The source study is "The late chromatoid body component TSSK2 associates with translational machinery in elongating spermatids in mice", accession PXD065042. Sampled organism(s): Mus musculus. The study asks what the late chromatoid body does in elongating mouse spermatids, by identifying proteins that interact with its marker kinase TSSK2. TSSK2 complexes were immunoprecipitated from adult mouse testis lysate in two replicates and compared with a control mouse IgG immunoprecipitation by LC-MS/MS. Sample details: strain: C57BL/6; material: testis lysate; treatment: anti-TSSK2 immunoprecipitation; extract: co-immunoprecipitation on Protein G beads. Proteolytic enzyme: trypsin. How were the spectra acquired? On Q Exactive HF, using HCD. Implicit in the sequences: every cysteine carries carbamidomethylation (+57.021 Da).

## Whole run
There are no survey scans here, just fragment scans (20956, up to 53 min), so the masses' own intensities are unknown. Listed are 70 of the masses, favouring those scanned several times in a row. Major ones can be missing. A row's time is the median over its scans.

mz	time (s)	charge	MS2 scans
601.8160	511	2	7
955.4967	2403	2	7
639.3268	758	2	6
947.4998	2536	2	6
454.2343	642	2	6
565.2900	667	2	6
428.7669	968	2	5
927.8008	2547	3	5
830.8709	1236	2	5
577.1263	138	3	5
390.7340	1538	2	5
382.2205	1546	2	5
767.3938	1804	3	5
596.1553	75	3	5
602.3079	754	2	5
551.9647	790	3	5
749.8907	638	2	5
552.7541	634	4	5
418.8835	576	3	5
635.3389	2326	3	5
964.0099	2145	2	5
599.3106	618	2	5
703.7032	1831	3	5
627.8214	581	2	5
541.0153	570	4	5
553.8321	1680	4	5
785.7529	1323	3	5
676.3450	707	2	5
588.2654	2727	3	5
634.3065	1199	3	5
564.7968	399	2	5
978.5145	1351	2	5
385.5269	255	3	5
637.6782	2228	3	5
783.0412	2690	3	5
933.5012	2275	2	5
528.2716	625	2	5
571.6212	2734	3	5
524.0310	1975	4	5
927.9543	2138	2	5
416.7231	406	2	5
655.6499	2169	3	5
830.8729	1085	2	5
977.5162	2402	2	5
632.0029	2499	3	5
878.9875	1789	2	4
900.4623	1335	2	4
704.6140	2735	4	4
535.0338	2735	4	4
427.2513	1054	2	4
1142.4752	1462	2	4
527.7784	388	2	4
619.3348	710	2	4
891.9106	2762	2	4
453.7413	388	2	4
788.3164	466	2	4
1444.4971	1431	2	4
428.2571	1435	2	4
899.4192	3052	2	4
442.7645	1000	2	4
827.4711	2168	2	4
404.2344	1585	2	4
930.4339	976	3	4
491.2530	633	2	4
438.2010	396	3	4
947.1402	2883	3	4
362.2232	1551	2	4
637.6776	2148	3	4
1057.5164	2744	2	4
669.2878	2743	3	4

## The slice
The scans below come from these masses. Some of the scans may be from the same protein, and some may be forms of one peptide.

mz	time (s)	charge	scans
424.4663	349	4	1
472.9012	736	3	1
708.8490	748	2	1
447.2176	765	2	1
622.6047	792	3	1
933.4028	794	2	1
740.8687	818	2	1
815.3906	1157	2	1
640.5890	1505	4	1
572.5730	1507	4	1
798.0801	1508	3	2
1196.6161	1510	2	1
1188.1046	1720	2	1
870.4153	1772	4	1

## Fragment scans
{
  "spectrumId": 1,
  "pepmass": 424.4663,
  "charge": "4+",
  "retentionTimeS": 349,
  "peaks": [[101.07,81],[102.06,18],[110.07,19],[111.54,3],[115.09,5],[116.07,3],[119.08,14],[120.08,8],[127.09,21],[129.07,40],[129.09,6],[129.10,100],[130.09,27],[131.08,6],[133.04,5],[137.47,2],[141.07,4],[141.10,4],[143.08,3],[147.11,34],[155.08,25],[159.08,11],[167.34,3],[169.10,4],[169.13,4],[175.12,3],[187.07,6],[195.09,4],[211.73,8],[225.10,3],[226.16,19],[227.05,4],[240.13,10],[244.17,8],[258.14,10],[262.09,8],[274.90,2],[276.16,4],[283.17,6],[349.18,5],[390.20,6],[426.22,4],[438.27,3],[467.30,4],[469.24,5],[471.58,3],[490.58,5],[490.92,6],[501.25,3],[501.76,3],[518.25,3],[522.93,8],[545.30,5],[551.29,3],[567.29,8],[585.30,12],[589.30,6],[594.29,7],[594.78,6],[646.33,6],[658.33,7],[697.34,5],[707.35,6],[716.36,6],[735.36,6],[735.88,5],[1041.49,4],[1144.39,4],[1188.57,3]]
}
Leading candidate: GAPGPKGEERPTQNEK (99%)
From: Heterogeneous nuclear ribonucleoprotein M (Hnrnpm, Q9D0E1)
Ions assigned: 101.07 is a2; 102.06 is Imm-E; 129.07 is b2; 129.10 is y1-H2O; 130.09 is y1-NH3; 147.11 is y1; 258.14 is y2-H2O; 276.16 is y2; 283.17 is int. GPK; 390.20 is y3; 471.58 is y12+++; 490.58 is y13+++; 490.92 is y13+++ 13C; 501.25 is y8++; 518.25 is y4; 522.93 is y14+++; 589.30 is b12++; 594.29 is y10++; 658.33 is y11++; 716.36 is y6; 735.36 is y13++

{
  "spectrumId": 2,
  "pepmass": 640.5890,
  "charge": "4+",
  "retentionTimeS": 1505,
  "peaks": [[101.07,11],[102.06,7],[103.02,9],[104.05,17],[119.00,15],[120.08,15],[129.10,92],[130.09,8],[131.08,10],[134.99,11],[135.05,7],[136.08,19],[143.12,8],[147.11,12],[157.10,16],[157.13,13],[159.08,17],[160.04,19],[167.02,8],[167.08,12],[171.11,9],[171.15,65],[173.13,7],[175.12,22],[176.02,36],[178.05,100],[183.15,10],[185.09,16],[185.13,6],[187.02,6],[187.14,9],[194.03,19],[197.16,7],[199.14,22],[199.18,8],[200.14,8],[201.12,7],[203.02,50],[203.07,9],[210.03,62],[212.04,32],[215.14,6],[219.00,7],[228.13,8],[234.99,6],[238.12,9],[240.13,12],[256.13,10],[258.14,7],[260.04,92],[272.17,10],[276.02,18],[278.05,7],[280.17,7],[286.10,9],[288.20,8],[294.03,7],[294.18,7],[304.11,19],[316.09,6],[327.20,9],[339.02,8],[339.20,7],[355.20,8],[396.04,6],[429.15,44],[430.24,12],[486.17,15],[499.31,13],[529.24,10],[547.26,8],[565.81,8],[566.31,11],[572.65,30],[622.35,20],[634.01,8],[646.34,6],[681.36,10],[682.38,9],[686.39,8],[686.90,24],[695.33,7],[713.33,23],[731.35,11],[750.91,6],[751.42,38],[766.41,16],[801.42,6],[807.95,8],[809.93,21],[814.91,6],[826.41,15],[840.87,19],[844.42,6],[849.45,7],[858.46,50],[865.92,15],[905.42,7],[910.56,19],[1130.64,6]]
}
Leading candidate: LGMTGSPSLPSAVACGYPVRKPWK (90%)
From: Predicted gene, 56924 (Gm56924, A0A8V5KY98)
Ions assigned: 104.05 is Imm-M; 129.10 is y1-H2O; 130.09 is y1-NH3; 136.08 is Imm-Y; 143.12 is a2; 147.11 is y1; 171.11 is b2; 430.24 is y3; 529.24 is b6-H2O; 547.26 is b6; 681.36 is y11++; 713.33 is b8-H2O; 766.41 is y13++; 801.42 is y14-NH3++; 809.93 is y14++; 826.41 is b9-H2O; 844.42 is b9; 849.45 is y15-H2O++; 858.46 is y15++; 910.56 is y7; 1130.64 is y9

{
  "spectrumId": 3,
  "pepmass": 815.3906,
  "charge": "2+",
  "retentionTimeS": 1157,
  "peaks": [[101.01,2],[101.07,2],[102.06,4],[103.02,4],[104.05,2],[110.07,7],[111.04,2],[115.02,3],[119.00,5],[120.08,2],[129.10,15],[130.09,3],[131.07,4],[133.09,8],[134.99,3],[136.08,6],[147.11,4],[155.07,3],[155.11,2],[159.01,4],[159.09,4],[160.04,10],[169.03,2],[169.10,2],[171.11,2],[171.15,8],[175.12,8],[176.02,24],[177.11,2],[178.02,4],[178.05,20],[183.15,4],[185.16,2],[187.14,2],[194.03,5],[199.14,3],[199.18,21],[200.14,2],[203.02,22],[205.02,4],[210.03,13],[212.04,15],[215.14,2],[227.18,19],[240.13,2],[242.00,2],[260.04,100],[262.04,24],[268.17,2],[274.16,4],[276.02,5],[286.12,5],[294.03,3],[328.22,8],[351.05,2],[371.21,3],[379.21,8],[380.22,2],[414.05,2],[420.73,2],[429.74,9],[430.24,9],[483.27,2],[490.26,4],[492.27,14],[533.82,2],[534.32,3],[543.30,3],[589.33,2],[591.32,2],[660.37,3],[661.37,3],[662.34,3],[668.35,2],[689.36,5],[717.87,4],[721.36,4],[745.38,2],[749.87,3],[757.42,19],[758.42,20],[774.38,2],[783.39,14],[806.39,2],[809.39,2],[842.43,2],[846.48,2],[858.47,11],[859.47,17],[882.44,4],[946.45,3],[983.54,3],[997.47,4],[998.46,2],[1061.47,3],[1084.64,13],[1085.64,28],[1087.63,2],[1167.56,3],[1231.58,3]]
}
Leading candidate: MGPLGLDHM(+15.99)ASSIER (90%)
From: Heterogeneous nuclear ribonucleoprotein M (Hnrnpm, Q9D0E1)
Ions assigned: 102.06 is Imm-E; 104.05 is Imm-M; 110.07 is Imm-H; 175.12 is y1; 286.12 is b3; 591.32 is y5; 662.34 is y6; 689.36 is y13-CH4SO++; 717.87 is y14-CH4SO++; 721.36 is y13++; 745.38 is y7-CH4SO; 749.87 is y14++; 783.39 is p-CH4SO++; 806.39 is p-H2O++; 809.39 is y7; 946.45 is y8; 997.47 is y9-CH4SO; 1061.47 is y9; 1231.58 is y11

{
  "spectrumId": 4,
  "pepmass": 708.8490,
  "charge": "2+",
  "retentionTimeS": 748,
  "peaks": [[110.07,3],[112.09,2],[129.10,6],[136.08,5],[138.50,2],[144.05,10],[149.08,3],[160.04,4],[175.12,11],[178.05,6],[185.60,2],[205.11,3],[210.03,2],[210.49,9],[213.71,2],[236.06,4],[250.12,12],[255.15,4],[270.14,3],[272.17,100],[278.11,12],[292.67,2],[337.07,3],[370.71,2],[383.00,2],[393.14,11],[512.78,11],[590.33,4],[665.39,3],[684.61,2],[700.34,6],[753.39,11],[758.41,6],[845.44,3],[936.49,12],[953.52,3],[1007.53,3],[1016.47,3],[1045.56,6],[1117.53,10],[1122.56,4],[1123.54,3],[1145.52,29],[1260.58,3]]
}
Leading candidate: NYDAPEAVREPR (99%)
From: 85/88 kDa calcium-independent phospholipase A2 (Pla2g6, P97819)
Ions assigned: 112.09 is Imm-R-NH3; 136.08 is Imm-Y; 175.12 is y1; 250.12 is a2; 255.15 is y2-NH3; 272.17 is y2; 278.11 is b2; 393.14 is b3; 512.78 is y9++; 700.34 is p-NH3++; 936.49 is y8-NH3; 953.52 is y8; 1007.53 is y9-NH3; 1117.53 is a10; 1122.56 is y10-NH3; 1145.52 is b10

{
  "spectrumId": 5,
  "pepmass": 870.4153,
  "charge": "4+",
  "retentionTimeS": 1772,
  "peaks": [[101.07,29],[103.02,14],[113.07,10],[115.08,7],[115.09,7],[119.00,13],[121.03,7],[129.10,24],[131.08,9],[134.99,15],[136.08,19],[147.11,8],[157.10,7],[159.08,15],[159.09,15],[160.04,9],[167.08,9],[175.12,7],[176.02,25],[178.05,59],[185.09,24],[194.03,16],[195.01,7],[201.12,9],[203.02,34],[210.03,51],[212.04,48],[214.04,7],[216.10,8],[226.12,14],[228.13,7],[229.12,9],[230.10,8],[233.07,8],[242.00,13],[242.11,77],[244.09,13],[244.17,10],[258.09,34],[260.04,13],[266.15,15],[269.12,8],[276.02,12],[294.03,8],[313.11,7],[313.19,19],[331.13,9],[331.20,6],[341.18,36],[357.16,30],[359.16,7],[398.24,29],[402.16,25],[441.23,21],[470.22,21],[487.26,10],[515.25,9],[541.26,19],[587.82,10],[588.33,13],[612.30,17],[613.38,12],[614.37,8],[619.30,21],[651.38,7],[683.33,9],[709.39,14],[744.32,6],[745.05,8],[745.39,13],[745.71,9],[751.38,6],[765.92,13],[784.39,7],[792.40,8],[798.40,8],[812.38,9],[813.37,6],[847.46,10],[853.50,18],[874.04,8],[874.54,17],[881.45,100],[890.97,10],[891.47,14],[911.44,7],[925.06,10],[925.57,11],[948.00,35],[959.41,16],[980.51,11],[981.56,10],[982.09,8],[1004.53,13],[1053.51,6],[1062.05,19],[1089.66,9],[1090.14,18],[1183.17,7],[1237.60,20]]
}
Leading candidate: (+42.01)-AAGVEAAAEVAATEPKMEEESGAPCVPSGNGAPGPK (90%)
From: Heterogeneous nuclear ribonucleoprotein M (Hnrnpm, Q9D0E1)
Ions assigned: 129.10 is y1-H2O; 147.11 is y1; 157.10 is a2; 167.08 is b2-H2O; 185.09 is b2; 216.10 is int. SGA; 226.12 is int. GAP; 228.13 is int. AGV; 242.11 is b3; 244.17 is y2; 313.19 is a4; 341.18 is b4; 357.16 is int. PCV; 398.24 is y4; 441.23 is y10++; 470.22 is b5; 541.26 is b6; 612.30 is b7; 619.30 is y13++; 683.33 is b8; 744.32 is int. PKMEEE; 784.39 is y9; 812.38 is b9; 881.45 is y10; 911.44 is b10; 980.51 is y11; 1053.51 is b12; 1237.60 is y13

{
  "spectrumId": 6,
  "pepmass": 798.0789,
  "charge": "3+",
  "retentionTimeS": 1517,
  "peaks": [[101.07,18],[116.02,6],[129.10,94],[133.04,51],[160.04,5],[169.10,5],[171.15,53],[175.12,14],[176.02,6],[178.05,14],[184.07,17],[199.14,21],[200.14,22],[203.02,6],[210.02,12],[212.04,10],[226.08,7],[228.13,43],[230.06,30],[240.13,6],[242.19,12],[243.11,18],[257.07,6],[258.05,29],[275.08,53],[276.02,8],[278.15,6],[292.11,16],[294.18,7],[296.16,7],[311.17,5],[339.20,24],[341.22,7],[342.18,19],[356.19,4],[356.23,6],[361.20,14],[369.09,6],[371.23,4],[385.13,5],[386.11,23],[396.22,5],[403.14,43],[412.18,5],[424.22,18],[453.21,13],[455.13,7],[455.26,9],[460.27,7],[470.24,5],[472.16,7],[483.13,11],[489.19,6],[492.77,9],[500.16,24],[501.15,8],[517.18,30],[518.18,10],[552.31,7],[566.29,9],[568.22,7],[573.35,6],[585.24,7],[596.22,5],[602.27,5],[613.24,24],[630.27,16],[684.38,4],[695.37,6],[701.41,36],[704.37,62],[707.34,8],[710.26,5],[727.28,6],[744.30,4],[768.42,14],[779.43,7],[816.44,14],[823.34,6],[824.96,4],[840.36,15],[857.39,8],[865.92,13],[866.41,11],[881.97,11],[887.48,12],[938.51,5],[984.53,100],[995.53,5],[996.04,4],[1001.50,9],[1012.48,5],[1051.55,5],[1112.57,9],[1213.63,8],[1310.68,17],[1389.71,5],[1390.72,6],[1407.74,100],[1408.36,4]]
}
Leading candidate: CNQNINLKPPTQPADQLVWR (99%)
From: 85/88 kDa calcium-independent phospholipase A2 (Pla2g6, P97819)
Ions assigned: 101.07 is Imm-Q; 133.04 is a1; 169.10 is int. PA; 175.12 is y1; 200.14 is int. NI-CO; 228.13 is int. NI; 242.19 is int. LK; 243.11 is int. NQ; 257.07 is b2-H2O; 258.05 is b2-NH3; 275.08 is b2; 278.15 is int. PPT-H2O; 296.16 is int. PPT; 341.22 is int. INL; 342.18 is int. NIN; 356.23 is int. NLK; 361.20 is y2; 385.13 is b3-H2O; 386.11 is b3-NH3; 403.14 is b3; 412.18 is int. QPAD; 424.22 is int. PPTQ; 455.26 is int. NINL; 460.27 is y3; 470.24 is int. NQNI; 489.19 is a4; 492.77 is y8++; 500.16 is b4-NH3; 517.18 is b4; 573.35 is y4; 602.27 is a5; 613.24 is b5-NH3; 630.27 is b5; 684.38 is y5-NH3; 695.37 is y12-H2O++; 701.41 is y5; 704.37 is y12++; 727.28 is b6-NH3; 744.30 is b6; 768.42 is y13++; 816.44 is y6; 824.96 is y14++; 840.36 is b7-NH3; 857.39 is b7; 881.97 is y15++; 887.48 is y7; 938.51 is y16++; 984.53 is y8; 1112.57 is y9; 1213.63 is y10; 1310.68 is y11; 1407.74 is y12

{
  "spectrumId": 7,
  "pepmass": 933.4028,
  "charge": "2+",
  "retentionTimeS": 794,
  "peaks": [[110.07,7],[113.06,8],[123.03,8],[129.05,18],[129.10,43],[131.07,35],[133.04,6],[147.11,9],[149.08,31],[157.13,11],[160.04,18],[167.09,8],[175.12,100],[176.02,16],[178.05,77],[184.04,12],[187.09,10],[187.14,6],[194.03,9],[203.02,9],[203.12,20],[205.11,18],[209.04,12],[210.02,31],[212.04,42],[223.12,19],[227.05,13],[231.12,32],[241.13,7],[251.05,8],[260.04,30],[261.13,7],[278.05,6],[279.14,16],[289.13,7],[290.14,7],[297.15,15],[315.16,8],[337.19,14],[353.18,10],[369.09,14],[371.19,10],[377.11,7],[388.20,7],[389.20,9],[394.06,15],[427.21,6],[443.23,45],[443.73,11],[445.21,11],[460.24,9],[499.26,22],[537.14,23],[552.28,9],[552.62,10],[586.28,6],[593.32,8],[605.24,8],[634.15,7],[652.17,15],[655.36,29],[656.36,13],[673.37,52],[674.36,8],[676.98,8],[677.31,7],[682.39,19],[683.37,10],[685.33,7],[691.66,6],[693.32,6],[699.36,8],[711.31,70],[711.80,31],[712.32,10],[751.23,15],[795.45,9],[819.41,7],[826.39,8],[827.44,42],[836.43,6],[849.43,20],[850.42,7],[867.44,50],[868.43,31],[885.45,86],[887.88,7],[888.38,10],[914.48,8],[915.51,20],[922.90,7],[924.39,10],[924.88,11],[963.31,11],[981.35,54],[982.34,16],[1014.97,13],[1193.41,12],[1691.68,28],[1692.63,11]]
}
Leading candidate: MVVDCCTDPDGRAVDR (99%)
From: 85/88 kDa calcium-independent phospholipase A2 (Pla2g6, P97819)
Ions assigned: 133.04 is Imm-C(cam); 175.12 is y1; 203.12 is a2; 231.12 is b2; 290.14 is y2; 377.11 is int. CTD; 443.23 is y8++; 445.21 is b4; 537.14 is int. DCCT; 605.24 is b5; 655.36 is y6-H2O; 656.36 is y6-NH3; 673.37 is y6; 867.44 is y8-H2O; 868.43 is y8-NH3; 885.45 is y8; 924.39 is p-H2O++; 924.88 is p-NH3++; 981.35 is b8; 1691.68 is b15

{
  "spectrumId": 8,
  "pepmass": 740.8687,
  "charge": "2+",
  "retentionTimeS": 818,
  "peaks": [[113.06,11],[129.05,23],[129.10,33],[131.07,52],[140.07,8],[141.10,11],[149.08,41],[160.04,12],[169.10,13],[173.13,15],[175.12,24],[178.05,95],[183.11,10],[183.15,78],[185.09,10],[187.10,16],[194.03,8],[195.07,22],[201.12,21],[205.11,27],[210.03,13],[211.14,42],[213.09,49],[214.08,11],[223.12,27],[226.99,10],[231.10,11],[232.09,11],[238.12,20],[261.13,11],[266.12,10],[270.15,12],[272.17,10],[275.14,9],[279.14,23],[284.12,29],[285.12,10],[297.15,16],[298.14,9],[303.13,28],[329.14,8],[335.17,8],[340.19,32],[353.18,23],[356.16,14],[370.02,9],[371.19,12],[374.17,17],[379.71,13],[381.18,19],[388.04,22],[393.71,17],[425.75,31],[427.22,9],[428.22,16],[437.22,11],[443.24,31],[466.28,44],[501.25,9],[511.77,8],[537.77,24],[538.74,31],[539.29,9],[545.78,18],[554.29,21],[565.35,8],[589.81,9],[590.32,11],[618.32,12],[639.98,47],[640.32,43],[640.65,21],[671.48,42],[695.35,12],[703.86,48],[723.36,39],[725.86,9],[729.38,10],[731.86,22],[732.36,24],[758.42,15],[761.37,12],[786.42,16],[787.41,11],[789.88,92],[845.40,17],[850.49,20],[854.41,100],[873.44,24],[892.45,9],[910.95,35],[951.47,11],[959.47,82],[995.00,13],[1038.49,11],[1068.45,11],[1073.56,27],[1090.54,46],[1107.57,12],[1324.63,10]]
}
Leading candidate: SSGAAPTYFRPNGR (90%)
From: 85/88 kDa calcium-independent phospholipase A2 (Pla2g6, P97819)
Ions assigned: 175.12 is y1; 214.08 is b3-H2O; 232.09 is b3; 275.14 is a4; 285.12 is b4-H2O; 303.13 is b4; 356.16 is b5-H2O; 374.17 is b5; 443.24 is y4; 545.78 is y9-NH3++; 554.29 is y9++; 589.81 is y10++; 729.38 is y6-NH3; 731.86 is p-H2O++; 732.36 is p-NH3++; 892.45 is y7-NH3; 1038.49 is b10; 1090.54 is y9-NH3; 1107.57 is y9

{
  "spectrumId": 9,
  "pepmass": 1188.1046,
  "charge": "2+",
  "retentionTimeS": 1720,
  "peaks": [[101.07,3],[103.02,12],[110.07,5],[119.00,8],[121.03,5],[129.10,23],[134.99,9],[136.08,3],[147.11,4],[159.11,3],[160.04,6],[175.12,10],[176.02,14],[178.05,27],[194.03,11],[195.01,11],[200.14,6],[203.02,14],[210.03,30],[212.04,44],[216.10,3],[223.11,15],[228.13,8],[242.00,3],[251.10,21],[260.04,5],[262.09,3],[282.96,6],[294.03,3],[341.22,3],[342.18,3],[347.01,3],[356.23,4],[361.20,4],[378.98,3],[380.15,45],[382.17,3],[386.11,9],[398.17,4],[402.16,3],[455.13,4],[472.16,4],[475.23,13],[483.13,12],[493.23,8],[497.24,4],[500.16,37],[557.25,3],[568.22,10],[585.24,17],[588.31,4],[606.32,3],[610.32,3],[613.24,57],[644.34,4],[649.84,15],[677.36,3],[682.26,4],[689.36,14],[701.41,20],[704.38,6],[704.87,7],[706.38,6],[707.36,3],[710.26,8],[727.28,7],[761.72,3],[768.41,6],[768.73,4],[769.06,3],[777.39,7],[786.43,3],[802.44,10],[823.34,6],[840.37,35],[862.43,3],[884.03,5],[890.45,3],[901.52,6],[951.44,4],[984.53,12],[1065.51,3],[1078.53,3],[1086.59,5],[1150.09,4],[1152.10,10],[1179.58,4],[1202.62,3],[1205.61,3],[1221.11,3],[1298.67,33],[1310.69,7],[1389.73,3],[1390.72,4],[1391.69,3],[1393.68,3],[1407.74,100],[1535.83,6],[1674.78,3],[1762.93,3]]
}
Leading candidate: CN(-17.03)QNINLKPPTQPADQLVWR (40%) / CNQ(-17.03)NINLKPPTQPADQLVWR (25%) / CNQN(-17.03)INLKPPTQPADQLVWR (10%)
From: 85/88 kDa calcium-independent phospholipase A2 (Pla2g6, P97819), if the peptide is right
Ions assigned, assuming the first: 101.07 is Imm-Q; 175.12 is y1; 341.22 is int. INL; 342.18 is int. NIN; 356.23 is int. NLK; 361.20 is y2; 386.11 is b3; 472.16 is a4; 483.13 is b4-NH3; 500.16 is b4; 585.24 is a5; 613.24 is b5; 701.41 is y5; 704.38 is y12++; 704.87 is y12++ 13C; 710.26 is b6-NH3; 727.28 is b6; 823.34 is b7-NH3; 840.37 is b7; 951.44 is b8-NH3; 984.53 is y8; 1065.51 is b9; 1179.58 is p-NH3++; 1310.69 is y11; 1389.73 is y12-H2O; 1390.72 is y12-NH3; 1407.74 is y12; 1535.83 is y13; 1674.78 is b15

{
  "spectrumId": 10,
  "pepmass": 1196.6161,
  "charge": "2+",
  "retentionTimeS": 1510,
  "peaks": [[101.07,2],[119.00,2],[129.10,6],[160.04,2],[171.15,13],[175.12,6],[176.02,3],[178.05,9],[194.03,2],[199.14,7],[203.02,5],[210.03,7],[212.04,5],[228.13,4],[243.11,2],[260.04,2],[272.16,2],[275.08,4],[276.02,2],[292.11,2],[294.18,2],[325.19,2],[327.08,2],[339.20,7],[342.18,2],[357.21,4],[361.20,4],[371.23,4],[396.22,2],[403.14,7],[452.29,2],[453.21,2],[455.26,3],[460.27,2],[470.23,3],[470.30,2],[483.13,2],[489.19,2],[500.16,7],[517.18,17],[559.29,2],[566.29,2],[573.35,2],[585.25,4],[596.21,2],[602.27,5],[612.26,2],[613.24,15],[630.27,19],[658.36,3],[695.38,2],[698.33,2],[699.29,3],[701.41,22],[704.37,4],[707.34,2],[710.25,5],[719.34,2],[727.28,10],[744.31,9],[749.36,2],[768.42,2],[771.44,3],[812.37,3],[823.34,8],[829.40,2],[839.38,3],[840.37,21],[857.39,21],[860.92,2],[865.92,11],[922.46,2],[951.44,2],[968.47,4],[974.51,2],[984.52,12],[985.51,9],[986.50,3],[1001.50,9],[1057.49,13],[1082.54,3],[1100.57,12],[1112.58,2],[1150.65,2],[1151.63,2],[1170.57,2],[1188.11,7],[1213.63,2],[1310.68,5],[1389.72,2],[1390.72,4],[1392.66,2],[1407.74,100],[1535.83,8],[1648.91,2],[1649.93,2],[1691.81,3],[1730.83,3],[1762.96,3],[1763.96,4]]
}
Same neutral mass as scan 6, in a different charge state and at about the same time. The peaks in common include that scan's y5, y8, y9, y10, y11, y12, y12++ and y13++.
Leading candidate: CNQNINLKPPTQPADQLVWR (99%)
From: 85/88 kDa calcium-independent phospholipase A2 (Pla2g6, P97819)
Ions assigned: 101.07 is Imm-Q; 175.12 is y1; 228.13 is int. NI; 243.11 is int. NQ; 275.08 is b2; 342.18 is int. NIN; 361.20 is y2; 403.14 is b3; 455.26 is int. NINL; 460.27 is y3; 470.23 is int. NQNI; 489.19 is a4; 500.16 is b4-NH3; 517.18 is b4; 573.35 is y4; 602.27 is a5; 612.26 is b5-H2O; 613.24 is b5-NH3; 630.27 is b5; 701.41 is y5; 704.37 is y12++; 727.28 is b6-NH3; 744.31 is b6; 768.42 is y13++; 829.40 is a7; 839.38 is b7-H2O; 840.37 is b7-NH3; 857.39 is b7; 968.47 is b8-NH3; 984.52 is y8; 1082.54 is b9; 1112.58 is y9; 1213.63 is y10; 1310.68 is y11; 1389.72 is y12-H2O; 1390.72 is y12-NH3; 1407.74 is y12; 1535.83 is y13; 1648.91 is y14; 1691.81 is b15; 1762.96 is y15; 1763.96 is y15 13C

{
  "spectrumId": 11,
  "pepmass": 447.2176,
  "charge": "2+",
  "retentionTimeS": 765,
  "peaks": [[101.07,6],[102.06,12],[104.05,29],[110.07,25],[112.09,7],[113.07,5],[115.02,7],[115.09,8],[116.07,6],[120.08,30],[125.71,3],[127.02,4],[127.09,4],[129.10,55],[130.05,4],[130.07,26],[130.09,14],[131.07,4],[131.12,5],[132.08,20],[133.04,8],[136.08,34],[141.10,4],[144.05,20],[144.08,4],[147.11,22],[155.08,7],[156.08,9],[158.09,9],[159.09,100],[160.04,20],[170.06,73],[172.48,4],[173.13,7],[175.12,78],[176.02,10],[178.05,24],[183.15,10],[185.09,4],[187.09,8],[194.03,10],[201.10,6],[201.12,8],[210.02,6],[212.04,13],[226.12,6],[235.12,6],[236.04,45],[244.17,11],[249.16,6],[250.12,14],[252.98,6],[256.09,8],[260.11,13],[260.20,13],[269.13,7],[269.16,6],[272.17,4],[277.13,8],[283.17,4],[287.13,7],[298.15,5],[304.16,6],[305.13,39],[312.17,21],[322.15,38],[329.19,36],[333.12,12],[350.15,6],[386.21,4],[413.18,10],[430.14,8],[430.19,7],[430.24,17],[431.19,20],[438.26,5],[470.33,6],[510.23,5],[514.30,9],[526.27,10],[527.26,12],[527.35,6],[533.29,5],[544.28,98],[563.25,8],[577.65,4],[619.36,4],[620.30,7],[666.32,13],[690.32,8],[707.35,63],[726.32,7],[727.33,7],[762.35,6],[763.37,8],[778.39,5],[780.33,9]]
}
Leading candidate: WYNTPGR (99%)
From: Predicted gene, 56924 (Gm56924, A0A8V5KY98)
Ions assigned: 112.09 is Imm-R-NH3; 136.08 is Imm-Y; 158.09 is y1-NH3; 159.09 is Imm-W; 175.12 is y1; 312.17 is y3-NH3; 322.15 is a2; 329.19 is y3; 350.15 is b2; 430.24 is y4; 526.27 is y5-H2O; 527.26 is y5-NH3; 544.28 is y5; 690.32 is y6-NH3; 707.35 is y6

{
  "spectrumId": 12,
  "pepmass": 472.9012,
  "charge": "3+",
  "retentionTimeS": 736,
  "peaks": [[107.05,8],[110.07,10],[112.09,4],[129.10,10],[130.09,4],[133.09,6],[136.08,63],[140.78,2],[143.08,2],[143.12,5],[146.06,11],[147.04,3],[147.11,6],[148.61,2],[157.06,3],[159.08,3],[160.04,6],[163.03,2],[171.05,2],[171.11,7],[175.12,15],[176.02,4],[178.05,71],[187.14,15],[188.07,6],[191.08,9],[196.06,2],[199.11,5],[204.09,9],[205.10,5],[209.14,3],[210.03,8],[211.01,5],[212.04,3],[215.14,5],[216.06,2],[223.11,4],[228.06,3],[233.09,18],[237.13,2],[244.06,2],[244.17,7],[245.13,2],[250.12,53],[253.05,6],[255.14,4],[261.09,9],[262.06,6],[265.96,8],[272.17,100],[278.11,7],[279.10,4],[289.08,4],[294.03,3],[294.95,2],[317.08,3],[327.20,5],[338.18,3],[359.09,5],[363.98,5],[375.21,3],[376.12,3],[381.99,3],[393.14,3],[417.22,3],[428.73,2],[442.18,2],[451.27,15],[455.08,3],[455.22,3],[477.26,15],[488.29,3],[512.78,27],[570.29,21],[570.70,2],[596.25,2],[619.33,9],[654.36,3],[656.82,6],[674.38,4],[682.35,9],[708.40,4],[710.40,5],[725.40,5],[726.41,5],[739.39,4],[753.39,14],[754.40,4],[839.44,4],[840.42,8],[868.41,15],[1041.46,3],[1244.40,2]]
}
Same neutral mass as scan 4, in a different charge state and at about the same time. The peaks in common include scan 4's b2, b3, y1, y2 and y9++.
Leading candidate: NYDAPEAVREPR (99%)
From: 85/88 kDa calcium-independent phospholipase A2 (Pla2g6, P97819)
Ions assigned: 112.09 is Imm-R-NH3; 136.08 is Imm-Y; 143.12 is int. AV-CO; 171.11 is int. AV; 175.12 is y1; 250.12 is a2; 255.14 is y2-NH3; 261.09 is b2-NH3; 272.17 is y2; 278.11 is b2; 279.10 is int. YD; 376.12 is b3-NH3; 393.14 is b3; 428.73 is y7++; 477.26 is y8++; 512.78 is y9++; 570.29 is y10++; 682.35 is int. PEAVRE; 839.44 is y7-NH3

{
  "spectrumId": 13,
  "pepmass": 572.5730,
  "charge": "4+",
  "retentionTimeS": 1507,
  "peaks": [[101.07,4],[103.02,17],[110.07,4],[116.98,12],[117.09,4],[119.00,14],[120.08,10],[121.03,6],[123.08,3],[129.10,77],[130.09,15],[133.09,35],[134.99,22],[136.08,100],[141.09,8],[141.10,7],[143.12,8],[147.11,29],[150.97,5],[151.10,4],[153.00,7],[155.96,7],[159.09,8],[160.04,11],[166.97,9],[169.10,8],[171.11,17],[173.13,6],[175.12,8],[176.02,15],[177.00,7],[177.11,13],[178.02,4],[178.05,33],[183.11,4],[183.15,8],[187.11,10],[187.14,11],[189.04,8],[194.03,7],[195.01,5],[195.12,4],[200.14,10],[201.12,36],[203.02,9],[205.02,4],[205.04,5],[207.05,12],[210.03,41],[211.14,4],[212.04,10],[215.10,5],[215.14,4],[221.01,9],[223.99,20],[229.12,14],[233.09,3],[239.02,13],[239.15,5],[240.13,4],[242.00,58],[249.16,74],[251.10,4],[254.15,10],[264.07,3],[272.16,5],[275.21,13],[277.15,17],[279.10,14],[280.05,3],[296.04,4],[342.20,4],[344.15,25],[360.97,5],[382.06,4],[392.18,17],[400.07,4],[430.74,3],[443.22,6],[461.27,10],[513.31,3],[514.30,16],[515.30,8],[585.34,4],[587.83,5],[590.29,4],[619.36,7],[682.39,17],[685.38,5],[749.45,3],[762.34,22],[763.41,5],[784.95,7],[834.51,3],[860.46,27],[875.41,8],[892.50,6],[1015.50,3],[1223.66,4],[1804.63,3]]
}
Leading candidate: LYDIDVAKVNTLIRPDGEKK (90%)
From: Large ribosomal subunit protein uL23 (Rpl23a, P62751)
Ions assigned: 129.10 is y1-H2O; 130.09 is y1-NH3; 136.08 is Imm-Y; 147.11 is y1; 249.16 is a2; 275.21 is y2; 277.15 is b2; 344.15 is int. DID; 392.18 is b3; 443.22 is int. DIDV; 461.27 is y4; 685.38 is y12++; 784.95 is y14++

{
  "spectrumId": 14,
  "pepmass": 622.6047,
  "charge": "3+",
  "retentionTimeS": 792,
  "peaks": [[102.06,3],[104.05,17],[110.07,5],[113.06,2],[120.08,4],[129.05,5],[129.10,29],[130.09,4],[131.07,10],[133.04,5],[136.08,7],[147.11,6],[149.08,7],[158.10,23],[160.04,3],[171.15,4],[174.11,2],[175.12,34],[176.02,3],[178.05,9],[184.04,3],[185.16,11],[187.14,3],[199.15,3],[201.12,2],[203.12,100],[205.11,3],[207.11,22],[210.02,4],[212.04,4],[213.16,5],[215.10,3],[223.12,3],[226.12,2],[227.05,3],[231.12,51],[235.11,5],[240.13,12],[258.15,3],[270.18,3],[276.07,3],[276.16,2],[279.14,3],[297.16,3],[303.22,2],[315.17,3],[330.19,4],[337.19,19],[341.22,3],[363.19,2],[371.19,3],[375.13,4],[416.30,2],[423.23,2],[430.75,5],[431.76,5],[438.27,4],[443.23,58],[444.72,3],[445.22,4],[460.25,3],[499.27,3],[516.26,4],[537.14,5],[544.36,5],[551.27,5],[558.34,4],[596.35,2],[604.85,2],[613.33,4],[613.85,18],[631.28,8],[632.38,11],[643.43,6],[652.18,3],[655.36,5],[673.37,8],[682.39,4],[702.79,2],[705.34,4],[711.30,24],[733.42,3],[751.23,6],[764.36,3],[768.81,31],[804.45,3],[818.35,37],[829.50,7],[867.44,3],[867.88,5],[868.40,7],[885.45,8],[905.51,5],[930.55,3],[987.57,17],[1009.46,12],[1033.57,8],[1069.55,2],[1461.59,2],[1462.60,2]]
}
Same neutral mass as scan 7, in a different charge state and at about the same time. The peaks in common include scan 7's b2, y1, y6, y8 and y8++.
Leading candidate: MVVDCCTDPDGRAVDR (99%)
From: 85/88 kDa calcium-independent phospholipase A2 (Pla2g6, P97819)
Ions assigned: 104.05 is Imm-M; 133.04 is Imm-C(cam); 171.15 is int. VV-CO; 175.12 is y1; 199.15 is int. VV; 203.12 is a2; 215.10 is int. VD; 231.12 is b2; 330.19 is b3; 337.19 is y6++; 375.13 is int. VDC; 443.23 is y8++; 460.25 is y4; 537.14 is int. DCCT; 551.27 is y10++; 631.28 is y11++; 655.36 is y6-H2O; 673.37 is y6; 711.30 is y12++; 768.81 is y13++; 818.35 is y14++; 867.44 is y8-H2O; 867.88 is y15++; 885.45 is y8
Looks chimeric with: LVGATATPPPPPK (2+, m/z 623.36): 147.11 is y1; 213.16 is b2; 270.18 is b3; 341.22 is b4; 438.27 is y4; 632.38 is y6; 733.42 is y7; 905.51 is b10; 1033.57 is y11

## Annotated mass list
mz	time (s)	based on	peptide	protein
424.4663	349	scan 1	GAPGPKGEERPTQNEK	Hnrnpm
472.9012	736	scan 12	NYDAPEAVREPR	Pla2g6
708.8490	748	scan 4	NYDAPEAVREPR	Pla2g6
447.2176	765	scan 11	WYNTPGR	Predicted gene, 56924 (A0A8V5KY98)
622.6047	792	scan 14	MVVDCCTDPDGRAVDR	Pla2g6
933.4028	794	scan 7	MVVDCCTDPDGRAVDR	Pla2g6
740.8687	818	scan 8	SSGAAPTYFRPNGR	Pla2g6
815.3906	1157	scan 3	MGPLGLDHM(+15.99)ASSIER	Hnrnpm
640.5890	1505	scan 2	LGMTGSPSLPSAVACGYPVRKPWK	Predicted gene, 56924 (A0A8V5KY98)
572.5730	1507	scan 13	LYDIDVAKVNTLIRPDGEKK	Rpl23a
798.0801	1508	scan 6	CNQNINLKPPTQPADQLVWR	Pla2g6
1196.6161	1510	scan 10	CNQNINLKPPTQPADQLVWR	Pla2g6
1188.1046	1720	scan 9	CN(-17.03)QNINLKPPTQPADQLVWR (only a guess)	Pla2g6, if the peptide is right
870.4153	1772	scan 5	(+42.01)-AAGVEAAAEVAATEPKMEEESGAPCVPSGNGAPGPK	Hnrnpm

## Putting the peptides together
- Scans 1, 3 and 5: 3 peptides of Heterogeneous nuclear ribonucleoprotein M (Hnrnpm, Q9D0E1). These scans cover residues 2-47 and 456-470 of its 729 residues.
- Scans 2 and 11: 2 peptides of Predicted gene, 56924 (Gm56924, A0A8V5KY98). These scans cover residues 81-111 of its 154 residues.
- Scans 4, 6, 7, 8, 10, 12 and 14: 4 peptides of 85/88 kDa calcium-independent phospholipase A2 (Pla2g6, P97819). These scans cover residues 602-633, 637-650 and 731-746 of its 807 residues. Scan 9 may belong here too.